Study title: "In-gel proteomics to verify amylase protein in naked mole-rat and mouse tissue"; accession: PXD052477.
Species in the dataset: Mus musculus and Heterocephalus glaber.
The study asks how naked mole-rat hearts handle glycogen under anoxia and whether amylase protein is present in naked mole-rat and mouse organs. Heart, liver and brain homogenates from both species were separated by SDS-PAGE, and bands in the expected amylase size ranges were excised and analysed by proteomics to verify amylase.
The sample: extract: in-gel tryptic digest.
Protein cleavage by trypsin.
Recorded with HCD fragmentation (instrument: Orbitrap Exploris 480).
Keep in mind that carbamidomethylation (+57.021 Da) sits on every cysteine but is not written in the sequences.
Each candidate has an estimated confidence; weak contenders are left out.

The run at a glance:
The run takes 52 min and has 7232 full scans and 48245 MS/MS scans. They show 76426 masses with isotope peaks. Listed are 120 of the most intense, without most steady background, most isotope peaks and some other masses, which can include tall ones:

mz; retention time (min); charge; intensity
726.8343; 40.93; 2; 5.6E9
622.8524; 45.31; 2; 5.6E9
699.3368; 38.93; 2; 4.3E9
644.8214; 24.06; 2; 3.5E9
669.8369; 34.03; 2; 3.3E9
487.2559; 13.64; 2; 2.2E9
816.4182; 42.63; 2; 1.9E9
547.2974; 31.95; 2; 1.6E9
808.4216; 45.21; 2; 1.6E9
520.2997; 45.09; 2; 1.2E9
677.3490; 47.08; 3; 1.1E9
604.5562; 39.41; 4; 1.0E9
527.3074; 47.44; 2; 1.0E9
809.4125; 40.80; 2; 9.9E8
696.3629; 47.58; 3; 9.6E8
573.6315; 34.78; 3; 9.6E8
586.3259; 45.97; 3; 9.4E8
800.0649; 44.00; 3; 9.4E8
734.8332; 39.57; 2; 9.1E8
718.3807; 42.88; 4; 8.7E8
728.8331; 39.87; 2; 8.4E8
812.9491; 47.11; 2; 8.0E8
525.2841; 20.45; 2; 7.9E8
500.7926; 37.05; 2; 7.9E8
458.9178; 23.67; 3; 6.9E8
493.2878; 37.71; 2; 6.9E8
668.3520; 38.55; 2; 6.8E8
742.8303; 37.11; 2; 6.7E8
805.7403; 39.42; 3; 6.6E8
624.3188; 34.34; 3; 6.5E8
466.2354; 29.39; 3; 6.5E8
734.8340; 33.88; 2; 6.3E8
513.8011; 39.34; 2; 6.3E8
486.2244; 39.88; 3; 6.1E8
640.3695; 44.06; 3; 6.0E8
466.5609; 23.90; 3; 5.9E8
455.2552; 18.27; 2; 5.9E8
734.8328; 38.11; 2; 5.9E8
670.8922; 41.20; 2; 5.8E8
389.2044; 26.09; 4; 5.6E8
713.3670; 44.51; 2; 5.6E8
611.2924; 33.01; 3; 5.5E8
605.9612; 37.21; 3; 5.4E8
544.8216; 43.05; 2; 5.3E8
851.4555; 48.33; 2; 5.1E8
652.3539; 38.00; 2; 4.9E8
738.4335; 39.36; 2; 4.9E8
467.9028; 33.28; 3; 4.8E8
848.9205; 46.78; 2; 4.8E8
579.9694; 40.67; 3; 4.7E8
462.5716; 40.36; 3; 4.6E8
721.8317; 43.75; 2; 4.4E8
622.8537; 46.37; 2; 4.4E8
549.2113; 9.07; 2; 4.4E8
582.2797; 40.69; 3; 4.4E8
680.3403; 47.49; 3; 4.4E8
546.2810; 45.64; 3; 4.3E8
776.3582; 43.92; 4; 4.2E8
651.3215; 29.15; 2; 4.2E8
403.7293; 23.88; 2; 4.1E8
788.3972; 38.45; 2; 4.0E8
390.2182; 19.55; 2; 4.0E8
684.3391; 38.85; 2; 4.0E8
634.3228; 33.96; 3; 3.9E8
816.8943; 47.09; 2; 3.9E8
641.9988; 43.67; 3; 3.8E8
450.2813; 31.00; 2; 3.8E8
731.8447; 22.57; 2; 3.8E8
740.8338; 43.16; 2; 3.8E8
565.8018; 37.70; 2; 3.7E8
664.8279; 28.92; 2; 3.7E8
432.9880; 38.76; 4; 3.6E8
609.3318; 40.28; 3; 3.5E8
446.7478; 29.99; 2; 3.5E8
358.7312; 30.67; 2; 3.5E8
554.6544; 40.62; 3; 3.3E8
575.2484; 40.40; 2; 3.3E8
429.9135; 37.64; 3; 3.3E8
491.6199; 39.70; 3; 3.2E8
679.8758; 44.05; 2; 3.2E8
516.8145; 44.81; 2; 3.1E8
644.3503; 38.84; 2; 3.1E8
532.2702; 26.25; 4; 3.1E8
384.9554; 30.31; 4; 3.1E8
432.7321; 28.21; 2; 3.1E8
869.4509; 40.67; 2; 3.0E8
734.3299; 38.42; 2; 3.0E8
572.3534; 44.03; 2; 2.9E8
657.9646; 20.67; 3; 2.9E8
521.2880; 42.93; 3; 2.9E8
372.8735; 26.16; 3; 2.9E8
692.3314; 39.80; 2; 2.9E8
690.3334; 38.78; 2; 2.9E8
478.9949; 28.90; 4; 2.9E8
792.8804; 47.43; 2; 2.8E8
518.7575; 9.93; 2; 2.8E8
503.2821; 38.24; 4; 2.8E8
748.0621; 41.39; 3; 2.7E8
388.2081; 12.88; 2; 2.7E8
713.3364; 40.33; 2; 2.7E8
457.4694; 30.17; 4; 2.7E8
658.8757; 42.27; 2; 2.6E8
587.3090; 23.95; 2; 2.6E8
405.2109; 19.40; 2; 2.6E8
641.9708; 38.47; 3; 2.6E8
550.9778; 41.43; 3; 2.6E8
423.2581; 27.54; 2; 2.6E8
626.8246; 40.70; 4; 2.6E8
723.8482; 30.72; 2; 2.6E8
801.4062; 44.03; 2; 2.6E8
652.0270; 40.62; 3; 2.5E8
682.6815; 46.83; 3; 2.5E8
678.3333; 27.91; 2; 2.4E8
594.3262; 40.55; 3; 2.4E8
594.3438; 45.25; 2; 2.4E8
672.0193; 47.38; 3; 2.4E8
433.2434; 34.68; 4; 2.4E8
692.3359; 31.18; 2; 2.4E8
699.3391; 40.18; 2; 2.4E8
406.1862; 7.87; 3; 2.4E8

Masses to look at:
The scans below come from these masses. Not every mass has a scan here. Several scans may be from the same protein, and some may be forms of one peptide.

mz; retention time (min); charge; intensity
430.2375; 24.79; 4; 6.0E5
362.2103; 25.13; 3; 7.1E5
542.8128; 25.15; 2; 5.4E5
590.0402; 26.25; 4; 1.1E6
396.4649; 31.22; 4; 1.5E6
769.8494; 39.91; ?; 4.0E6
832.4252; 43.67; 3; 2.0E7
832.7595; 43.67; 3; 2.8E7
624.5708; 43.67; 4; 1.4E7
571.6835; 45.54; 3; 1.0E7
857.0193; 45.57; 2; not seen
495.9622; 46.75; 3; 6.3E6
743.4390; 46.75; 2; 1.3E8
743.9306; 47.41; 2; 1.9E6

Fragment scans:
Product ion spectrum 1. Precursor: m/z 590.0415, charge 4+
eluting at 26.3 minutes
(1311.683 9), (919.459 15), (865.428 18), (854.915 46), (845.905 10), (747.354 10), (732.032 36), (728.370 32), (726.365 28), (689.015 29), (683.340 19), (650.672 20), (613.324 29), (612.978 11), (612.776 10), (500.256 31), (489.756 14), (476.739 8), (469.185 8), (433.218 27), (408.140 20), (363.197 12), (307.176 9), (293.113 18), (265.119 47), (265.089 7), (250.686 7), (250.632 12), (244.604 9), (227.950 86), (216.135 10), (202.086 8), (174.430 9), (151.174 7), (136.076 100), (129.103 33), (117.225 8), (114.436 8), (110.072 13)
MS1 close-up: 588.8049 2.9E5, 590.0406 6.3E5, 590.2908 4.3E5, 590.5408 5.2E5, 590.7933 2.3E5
Proposed peptides:
  YEDIKSKEEQELHDIHSTR (high, 99%)
Ion assignments:
mz,ion
363.197,y3
500.256,y4
250.632,y4²⁺
307.176,y5²⁺
728.370,y6
865.428,y7
433.218,y7²⁺
489.756,y8²⁺
747.354,y12²⁺
854.915,y14²⁺
612.978,y15³⁺
650.672,y16³⁺
689.015,y17³⁺
732.032,y18³⁺
293.113,b2
408.140,b3
845.905,y14-H2O²⁺
265.119,a2
216.135,int(KS)
110.072,immonium H
136.076,immonium Y

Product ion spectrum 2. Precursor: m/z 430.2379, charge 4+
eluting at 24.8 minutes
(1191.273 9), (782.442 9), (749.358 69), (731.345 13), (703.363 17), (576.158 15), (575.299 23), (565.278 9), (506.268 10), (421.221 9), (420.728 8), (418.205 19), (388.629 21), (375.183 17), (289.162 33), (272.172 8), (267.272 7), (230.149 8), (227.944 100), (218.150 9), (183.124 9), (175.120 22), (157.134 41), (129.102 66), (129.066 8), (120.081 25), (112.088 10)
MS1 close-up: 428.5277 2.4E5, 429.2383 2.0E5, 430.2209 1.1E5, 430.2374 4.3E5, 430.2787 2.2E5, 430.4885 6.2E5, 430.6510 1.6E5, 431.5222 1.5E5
Proposed peptides:
  AIKVEQATKPSFEGGR (fairly high, 90%)
Ion assignments:
mz,ion
175.120,y1
289.162,y3
418.205,y4
565.278,y5
749.358,y7
375.183,y7²⁺
703.363,y13²⁺
731.345,y7-H2O
157.134,a2
230.149,int(TK)
112.088,immonium R-NH3
120.081,immonium F

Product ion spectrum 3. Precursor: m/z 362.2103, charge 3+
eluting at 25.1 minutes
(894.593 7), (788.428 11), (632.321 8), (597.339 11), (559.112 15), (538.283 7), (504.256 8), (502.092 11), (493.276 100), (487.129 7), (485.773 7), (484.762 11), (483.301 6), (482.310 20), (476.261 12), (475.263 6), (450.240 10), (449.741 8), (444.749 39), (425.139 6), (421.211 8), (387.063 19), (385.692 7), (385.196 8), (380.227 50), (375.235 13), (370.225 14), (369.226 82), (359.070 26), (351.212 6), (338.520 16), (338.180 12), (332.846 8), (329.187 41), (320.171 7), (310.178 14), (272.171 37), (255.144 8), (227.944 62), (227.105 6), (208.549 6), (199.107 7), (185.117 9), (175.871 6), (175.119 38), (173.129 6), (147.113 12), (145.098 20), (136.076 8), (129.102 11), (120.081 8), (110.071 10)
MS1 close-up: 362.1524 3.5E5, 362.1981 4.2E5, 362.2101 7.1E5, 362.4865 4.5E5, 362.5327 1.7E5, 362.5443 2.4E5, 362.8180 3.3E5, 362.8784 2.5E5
Proposed peptides:
  VGFALDLPPR (high, 99%)
Ion assignments:
mz,ion
175.119,y1
272.171,y2
369.226,y3
185.117,y3²⁺
482.310,y4
597.339,y5
493.276,y9²⁺
329.187,y9³⁺
255.144,y2-NH3
351.212,y3-H2O
484.762,y9-NH3²⁺
129.102,a2
120.081,immonium F

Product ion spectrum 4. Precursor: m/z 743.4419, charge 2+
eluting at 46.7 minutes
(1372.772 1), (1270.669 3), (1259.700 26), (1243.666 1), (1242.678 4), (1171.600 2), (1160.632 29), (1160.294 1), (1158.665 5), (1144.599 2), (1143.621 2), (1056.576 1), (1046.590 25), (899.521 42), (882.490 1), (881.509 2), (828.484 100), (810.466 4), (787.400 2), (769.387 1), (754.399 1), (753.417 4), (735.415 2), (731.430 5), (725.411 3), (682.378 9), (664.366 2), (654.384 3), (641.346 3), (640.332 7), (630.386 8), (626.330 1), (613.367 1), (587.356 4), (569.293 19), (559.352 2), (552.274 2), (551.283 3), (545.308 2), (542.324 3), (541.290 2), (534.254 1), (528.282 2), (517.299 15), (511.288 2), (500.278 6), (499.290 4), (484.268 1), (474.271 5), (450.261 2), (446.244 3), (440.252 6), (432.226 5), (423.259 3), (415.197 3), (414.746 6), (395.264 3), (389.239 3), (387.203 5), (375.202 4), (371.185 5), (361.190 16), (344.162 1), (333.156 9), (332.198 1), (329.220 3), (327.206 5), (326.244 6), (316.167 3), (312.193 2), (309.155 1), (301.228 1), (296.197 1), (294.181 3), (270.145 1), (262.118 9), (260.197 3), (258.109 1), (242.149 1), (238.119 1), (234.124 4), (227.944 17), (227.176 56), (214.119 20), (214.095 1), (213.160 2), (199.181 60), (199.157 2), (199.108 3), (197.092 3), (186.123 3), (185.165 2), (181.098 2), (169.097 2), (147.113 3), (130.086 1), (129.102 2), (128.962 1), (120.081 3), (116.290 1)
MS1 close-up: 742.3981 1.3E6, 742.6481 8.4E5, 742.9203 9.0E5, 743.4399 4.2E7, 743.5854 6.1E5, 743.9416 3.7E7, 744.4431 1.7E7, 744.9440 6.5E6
Proposed peptides:
  IIVNFAPTIQEIK (high, 99%)
Ion assignments:
mz,ion
147.113,y1
260.197,y2
389.239,y3
517.299,y4
630.386,y5
731.430,y6
828.484,y7
414.746,y7²⁺
899.521,y8
450.261,y8²⁺
1046.590,y9
1160.632,y10
1259.700,y11
227.176,b2
326.244,b3
587.356,b5
129.102,y1-H2O
130.086,y1-NH3
499.290,y4-H2O
810.466,y7-H2O
881.509,y8-H2O
882.490,y8-NH3
1242.678,y11-NH3
423.259,b4-NH3
199.181,a2
169.097,int(AP)
181.098,int(PT-H2O)
185.165,int(IV-CO)
186.123,int(VN-CO)
199.108,int(PT)
213.160,int(IV)
214.119,int(VN)
234.124,int(NF-CO)
242.149,int(IQ)
258.109,int(QE)
262.118,int(NF)
270.145,int(APT)
294.181,int(PTI-H2O)
312.193,int(PTI)
316.167,int(FAP)
327.206,int(IVN)
333.156,int(NFA)
361.190,int(VNF)
432.226,int(VNFA)
440.252,int(PTIQ)
474.271,int(IVNF)
569.293,int(PTIQE)
682.378,int(PTIQEI)
120.081,immonium F

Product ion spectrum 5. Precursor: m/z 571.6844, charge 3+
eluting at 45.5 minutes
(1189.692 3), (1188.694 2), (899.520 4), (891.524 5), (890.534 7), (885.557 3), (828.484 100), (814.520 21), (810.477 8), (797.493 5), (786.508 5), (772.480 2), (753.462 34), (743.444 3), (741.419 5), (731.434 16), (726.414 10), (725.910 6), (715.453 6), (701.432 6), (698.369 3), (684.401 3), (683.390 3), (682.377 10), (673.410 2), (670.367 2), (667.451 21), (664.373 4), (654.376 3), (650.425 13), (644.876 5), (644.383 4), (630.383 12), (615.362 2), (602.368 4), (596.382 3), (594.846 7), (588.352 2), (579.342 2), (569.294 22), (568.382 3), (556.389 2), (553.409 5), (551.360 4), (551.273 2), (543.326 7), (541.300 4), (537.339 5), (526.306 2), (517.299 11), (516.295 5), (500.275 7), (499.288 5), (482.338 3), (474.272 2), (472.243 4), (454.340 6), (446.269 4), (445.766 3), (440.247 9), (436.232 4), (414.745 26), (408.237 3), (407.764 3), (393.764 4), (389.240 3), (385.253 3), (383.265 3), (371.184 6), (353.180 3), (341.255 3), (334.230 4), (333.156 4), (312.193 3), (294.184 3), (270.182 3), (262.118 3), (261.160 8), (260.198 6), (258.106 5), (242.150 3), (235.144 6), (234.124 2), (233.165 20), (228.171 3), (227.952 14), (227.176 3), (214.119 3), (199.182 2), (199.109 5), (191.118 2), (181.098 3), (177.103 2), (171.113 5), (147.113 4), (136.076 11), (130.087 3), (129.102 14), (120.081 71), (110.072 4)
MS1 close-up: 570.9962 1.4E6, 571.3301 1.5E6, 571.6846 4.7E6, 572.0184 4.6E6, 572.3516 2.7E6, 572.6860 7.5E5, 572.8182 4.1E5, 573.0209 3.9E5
Relative to scan 4, the neutral mass is about 227.16 Da heavier. Shared peaks include scan 4's y2, y3, y4, y5, y6, y7, y7²⁺ and y8. Moved by the same mass: that scan's b2 to 454.340 (b4 here), b3 to 553.409 (b5 here), b5 to 814.520 (b7 here).
Proposed peptides:
  VKIIVNFAPTIQEIK (high, 99%)
Ion assignments:
mz,ion
147.113,y1
260.198,y2
389.240,y3
517.299,y4
630.383,y5
731.434,y6
828.484,y7
414.745,y7²⁺
899.520,y8
743.444,y13²⁺
228.171,b2
341.255,b3
454.340,b4
553.409,b5
667.451,b6
334.230,b6²⁺
814.520,b7
407.764,b7²⁺
885.557,b8
129.102,y1-H2O
130.087,y1-NH3
499.288,y4-H2O
500.275,y4-NH3
810.477,y7-H2O
650.425,b6-NH3
797.493,b7-NH3
171.113,int(PT-CO)
181.098,int(PT-H2O)
199.109,int(PT)
199.182,int(II-CO)
214.119,int(VN)
227.176,int(II)
234.124,int(NF-CO)
242.150,int(IQ)
262.118,int(NF)
294.184,int(PTI-H2O)
312.193,int(PTI)
333.156,int(NFA)
472.243,int(TIQE)
474.272,int(IVNF)
569.294,int(PTIQE)
682.377,int(PTIQEI)
120.081,immonium F

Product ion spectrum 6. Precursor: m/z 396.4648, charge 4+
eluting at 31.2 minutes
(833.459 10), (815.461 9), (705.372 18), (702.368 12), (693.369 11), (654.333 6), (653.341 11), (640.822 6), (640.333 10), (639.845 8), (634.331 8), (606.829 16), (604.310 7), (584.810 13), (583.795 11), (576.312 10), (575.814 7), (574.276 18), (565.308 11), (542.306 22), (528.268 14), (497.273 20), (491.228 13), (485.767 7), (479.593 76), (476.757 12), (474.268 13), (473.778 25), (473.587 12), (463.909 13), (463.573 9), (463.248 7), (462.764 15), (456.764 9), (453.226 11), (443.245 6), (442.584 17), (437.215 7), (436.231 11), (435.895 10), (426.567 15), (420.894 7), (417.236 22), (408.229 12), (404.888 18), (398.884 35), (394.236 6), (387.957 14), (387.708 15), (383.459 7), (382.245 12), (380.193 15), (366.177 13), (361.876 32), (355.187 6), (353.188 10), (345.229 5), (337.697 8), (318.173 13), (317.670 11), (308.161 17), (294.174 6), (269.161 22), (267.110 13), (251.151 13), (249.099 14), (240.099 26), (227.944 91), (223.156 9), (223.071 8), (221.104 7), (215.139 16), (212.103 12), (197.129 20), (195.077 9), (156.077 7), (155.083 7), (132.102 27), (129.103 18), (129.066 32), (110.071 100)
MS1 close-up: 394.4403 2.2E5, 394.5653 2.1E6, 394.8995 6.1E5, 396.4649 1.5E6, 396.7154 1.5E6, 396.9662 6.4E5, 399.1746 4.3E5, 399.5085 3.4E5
Proposed peptides:
  EQLEHIKAHDLHL (high, 99%)
Ion assignments:
mz,ion
132.102,y1
269.161,y2
382.245,y3
497.273,y4
634.331,y5
317.670,y5²⁺
705.372,y6
353.188,y6²⁺
833.459,y7
417.236,y7²⁺
473.778,y8²⁺
542.306,y9²⁺
361.876,y9³⁺
606.829,y10²⁺
404.888,y10³⁺
442.584,y11³⁺
251.151,y2-H2O
815.461,y7-H2O
408.229,y7-H2O²⁺
240.099,b2-H2O
366.177,int(HDL)
380.193,int(LEH)
437.215,int(AHDL)
110.071,immonium H

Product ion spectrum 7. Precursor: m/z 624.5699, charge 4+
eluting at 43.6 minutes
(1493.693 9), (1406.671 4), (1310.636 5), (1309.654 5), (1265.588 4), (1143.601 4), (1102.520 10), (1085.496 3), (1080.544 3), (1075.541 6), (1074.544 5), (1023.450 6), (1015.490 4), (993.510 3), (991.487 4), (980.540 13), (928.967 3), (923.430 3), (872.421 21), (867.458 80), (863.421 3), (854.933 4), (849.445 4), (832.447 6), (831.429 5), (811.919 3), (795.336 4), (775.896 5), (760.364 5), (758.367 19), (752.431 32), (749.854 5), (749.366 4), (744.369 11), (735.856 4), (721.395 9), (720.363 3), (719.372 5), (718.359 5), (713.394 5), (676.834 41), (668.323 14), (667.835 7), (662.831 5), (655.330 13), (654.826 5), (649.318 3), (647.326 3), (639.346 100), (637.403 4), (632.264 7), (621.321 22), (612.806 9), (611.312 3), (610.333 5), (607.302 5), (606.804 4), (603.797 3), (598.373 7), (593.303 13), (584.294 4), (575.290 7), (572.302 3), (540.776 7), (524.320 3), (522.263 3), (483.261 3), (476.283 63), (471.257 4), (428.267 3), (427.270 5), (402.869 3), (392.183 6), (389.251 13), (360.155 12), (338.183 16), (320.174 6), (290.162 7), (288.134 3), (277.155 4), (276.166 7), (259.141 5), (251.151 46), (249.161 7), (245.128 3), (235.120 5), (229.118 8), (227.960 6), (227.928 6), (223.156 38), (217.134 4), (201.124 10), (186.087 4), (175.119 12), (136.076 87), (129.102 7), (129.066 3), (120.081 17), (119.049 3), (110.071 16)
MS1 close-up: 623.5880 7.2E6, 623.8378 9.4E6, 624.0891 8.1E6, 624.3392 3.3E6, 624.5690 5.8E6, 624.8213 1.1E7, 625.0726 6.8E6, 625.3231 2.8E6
Proposed peptides:
  HISPSAKPFDSGQYLDIYSITR (high, 99%)
Ion assignments:
mz,ion
175.119,y1
276.166,y2
389.251,y3
476.283,y4
639.346,y5
320.174,y5²⁺
752.431,y6
867.458,y7
980.540,y8
1143.601,y9
572.302,y9²⁺
251.151,b2
338.183,b3
522.263,b5
593.303,b6
721.395,b7
483.261,b9²⁺
1080.544,b10
540.776,b10²⁺
584.294,b11²⁺
612.806,b12²⁺
676.834,b13²⁺
758.367,b14²⁺
872.421,b16²⁺
928.967,b17²⁺
259.141,y2-NH3
849.445,y7-H2O
575.290,b6-H2O
603.797,b12-H2O²⁺
667.835,b13-H2O²⁺
668.323,b13-NH3²⁺
749.366,b14-H2O²⁺
749.854,b14-NH3²⁺
863.421,b16-H2O²⁺
223.156,a2
201.124,int(IS)
217.134,int(PF-CO)
229.118,int(LD)
245.128,int(PF)
249.161,int(YL-CO)
277.155,int(YL)
360.155,int(PFD)
392.183,int(YLD)
632.264,int(PFDSGQ)
110.071,immonium H
120.081,immonium F
136.076,immonium Y
Probably mixed in: GQKIPIFSAAGLPHNEIAAQICR, 4+, precursor 623.59. Ions: b2 186.087, b4 427.270, b5 524.320, b6 637.403, y5 647.326, y9 1074.544

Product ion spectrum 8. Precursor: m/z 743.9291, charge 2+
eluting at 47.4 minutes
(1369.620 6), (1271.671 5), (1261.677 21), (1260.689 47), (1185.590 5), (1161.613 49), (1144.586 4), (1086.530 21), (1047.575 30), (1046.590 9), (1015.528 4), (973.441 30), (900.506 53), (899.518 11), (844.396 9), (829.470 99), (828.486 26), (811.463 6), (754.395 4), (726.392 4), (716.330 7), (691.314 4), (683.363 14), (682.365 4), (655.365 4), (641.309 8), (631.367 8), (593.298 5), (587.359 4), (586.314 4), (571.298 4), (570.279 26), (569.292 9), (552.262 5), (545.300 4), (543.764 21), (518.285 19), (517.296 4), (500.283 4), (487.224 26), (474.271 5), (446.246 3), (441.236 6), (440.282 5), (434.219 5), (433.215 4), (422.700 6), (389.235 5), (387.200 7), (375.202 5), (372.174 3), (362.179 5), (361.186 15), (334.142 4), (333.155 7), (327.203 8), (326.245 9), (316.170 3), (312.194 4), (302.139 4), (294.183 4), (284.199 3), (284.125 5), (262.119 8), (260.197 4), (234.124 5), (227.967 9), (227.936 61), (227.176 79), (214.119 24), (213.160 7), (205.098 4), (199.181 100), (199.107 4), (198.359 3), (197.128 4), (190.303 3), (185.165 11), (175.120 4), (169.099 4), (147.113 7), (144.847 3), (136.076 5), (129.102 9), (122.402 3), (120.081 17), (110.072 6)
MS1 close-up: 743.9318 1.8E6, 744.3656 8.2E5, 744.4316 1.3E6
Against scan 4, the neutral mass is about 0.97 Da heavier. Recurring here: that scan's b2, b3, b5, y1, y2 and y3. Moved by the same mass: that scan's y4 to 518.285, y5 to 631.367, y7 to 829.470, y8 to 900.506, y9 to 1047.575.
Proposed peptides:
  IIVNFAPTIQ(+0.98)EIK (high, 98%)
Ion assignments:
mz,ion
147.113,y1
260.197,y2
389.235,y3
518.285,y4
631.367,y5
829.470,y7
900.506,y8
1047.575,y9
1161.613,y10
1260.689,y11
227.176,b2
326.245,b3
587.359,b5
129.102,y1-H2O
811.463,y7-H2O
1144.586,y10-NH3
199.181,a2
169.099,int(AP)
185.165,int(IV-CO)
199.107,int(PT)
213.160,int(IV)
214.119,int(VN)
234.124,int(NF-CO)
262.119,int(NF)
294.183,int(PTI-H2O)
312.194,int(PTI)
327.203,int(IVN)
333.155,int(NFA)
361.186,int(VNF)
441.236,int(PTIQ(+0.98))
474.271,int(IVNF)
570.279,int(PTIQ(+0.98)E)
683.363,int(PTIQ(+0.98)EI)
120.081,immonium F

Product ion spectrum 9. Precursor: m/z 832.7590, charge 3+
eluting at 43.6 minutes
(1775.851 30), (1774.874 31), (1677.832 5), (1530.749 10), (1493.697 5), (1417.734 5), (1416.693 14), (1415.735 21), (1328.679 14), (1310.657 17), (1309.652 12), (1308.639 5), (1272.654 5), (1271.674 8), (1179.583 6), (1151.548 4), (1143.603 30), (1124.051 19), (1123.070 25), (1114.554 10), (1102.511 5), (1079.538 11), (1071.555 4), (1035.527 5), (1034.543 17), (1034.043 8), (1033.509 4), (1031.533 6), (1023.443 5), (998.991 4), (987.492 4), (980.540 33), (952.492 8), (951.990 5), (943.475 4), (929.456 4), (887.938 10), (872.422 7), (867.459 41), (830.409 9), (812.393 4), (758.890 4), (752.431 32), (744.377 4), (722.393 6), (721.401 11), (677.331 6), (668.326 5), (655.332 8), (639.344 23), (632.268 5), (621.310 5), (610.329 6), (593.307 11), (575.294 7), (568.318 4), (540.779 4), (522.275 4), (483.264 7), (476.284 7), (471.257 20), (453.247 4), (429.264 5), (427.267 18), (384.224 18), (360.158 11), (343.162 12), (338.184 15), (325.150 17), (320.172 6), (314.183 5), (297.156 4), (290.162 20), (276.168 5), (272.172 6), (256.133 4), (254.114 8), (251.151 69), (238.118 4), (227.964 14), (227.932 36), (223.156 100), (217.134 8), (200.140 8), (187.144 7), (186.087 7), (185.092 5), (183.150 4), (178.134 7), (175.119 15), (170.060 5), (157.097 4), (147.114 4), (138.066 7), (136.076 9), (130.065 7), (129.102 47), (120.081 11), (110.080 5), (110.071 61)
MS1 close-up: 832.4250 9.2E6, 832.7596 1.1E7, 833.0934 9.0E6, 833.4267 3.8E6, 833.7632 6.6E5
Proposed peptides:
  HISPSAKPFDSGQYLDIYSITR isolated at M+1 (high, 99%)
Ion assignments:
mz,ion
175.119,y1
276.168,y2
476.284,y4
639.344,y5
320.172,y5²⁺
752.431,y6
867.459,y7
980.540,y8
1143.603,y9
1271.674,y10
1328.679,y11
1415.735,y12
1530.749,y13
1677.832,y14
1774.874,y15
887.938,y15²⁺
951.990,y16²⁺
987.492,y17²⁺
1079.538,y19²⁺
1123.070,y20²⁺
1179.583,y21²⁺
251.151,b2
338.184,b3
522.275,b5
593.307,b6
297.156,b6²⁺
721.401,b7
483.264,b9²⁺
540.779,b10²⁺
872.422,b16²⁺
1310.657,y11-H2O
830.409,y14-H2O²⁺
943.475,y16-NH3²⁺
1114.554,y20-NH3²⁺
575.294,b6-H2O
668.326,b13-NH3²⁺
223.156,a2
157.097,int(SP-CO)
185.092,int(SP)
186.087,int(GQ)
200.140,int(AK)
343.162,int(SPSA)
360.158,int(PFD)
384.224,int(PSAK)
632.268,int(PFDSGQ)
110.071,immonium H
120.081,immonium F
136.076,immonium Y
952.492,y16²⁺ isotope

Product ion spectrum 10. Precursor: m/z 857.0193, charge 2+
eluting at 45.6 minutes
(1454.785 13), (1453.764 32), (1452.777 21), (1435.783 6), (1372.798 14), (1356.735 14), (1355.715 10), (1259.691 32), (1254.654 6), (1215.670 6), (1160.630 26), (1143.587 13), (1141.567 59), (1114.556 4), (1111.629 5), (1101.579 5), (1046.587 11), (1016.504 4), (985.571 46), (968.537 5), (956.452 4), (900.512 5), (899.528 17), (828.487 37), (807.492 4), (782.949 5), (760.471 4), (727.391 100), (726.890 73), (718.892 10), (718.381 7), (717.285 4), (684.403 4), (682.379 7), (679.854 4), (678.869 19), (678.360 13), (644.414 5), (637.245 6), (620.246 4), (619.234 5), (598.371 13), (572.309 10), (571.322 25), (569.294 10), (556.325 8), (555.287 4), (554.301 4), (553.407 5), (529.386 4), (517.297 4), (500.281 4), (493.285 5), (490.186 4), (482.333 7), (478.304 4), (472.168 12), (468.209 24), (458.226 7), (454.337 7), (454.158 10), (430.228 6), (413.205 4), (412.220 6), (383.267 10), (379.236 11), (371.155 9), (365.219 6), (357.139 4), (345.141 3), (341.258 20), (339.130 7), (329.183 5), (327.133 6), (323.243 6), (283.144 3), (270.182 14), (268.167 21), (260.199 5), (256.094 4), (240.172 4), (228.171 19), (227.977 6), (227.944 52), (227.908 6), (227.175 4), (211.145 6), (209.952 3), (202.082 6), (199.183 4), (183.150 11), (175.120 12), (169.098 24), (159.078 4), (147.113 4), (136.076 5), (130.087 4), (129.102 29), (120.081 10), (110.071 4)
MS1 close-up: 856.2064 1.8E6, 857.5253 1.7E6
The same neutral mass as scan 5, at another charge and at about the same time. Shared peaks include that scan's b3, b4, b5, y1, y2, y4, y7 and y8.
Proposed peptides:
  VKIIVNFAPTIQEIK (high, 99%)
Ion assignments:
mz,ion
147.113,y1
260.199,y2
517.297,y4
828.487,y7
899.528,y8
1046.587,y9
1160.630,y10
1259.691,y11
1372.798,y12
807.492,y14²⁺
228.171,b2
341.258,b3
454.337,b4
553.407,b5
129.102,y1-H2O
130.087,y1-NH3
500.281,y4-NH3
1143.587,y10-NH3
572.309,y10-NH3²⁺
211.145,b2-NH3
323.243,b3-H2O
569.294,int(PTIQE)
682.379,int(PTIQEI)
120.081,immonium F
Probably mixed in: ESGTDFPIPAVPPGTDPETEKLIR, 3+, precursor 856.11. Ions: y1 175.120, y4 529.386, b6 637.245, y8 985.571, y12 1355.715, y13 1452.777

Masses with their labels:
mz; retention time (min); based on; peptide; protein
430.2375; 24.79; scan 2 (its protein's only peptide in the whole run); AIKVEQATKPSFEGGR; RBMX (rests on one peptide)
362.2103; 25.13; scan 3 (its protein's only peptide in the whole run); VGFALDLPPR; Wbp11 (rests on one peptide)
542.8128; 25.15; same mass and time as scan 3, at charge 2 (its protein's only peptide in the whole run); VGFALDLPPR; Wbp11 (rests on one peptide)
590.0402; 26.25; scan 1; YEDIKSKEEQELHDIHSTR; Gpm6a
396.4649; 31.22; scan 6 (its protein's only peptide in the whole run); EQLEHIKAHDLHL; Csk (rests on one peptide)
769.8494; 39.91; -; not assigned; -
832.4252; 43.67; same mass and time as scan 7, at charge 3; HISPSAKPFDSGQYLDIYSITR; Negr1
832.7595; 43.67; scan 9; HISPSAKPFDSGQYLDIYSITR isolated at M+1; Negr1
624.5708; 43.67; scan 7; HISPSAKPFDSGQYLDIYSITR; Negr1
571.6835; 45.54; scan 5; VKIIVNFAPTIQEIK; Negr1
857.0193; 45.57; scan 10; VKIIVNFAPTIQEIK; Negr1
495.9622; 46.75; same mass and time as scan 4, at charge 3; IIVNFAPTIQEIK; Negr1
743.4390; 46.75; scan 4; IIVNFAPTIQEIK; Negr1
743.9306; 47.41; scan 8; IIVNFAPTIQ(+0.98)EIK; Negr1

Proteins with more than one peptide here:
- Scans 4, 5, 7, 8, 9 and 10: 3 peptides of Neuronal growth regulator 1 (Negr1, A0AAX6P133, Heterocephalus glaber). These scans cover residues 174-195 and 217-231 of its 354 residues.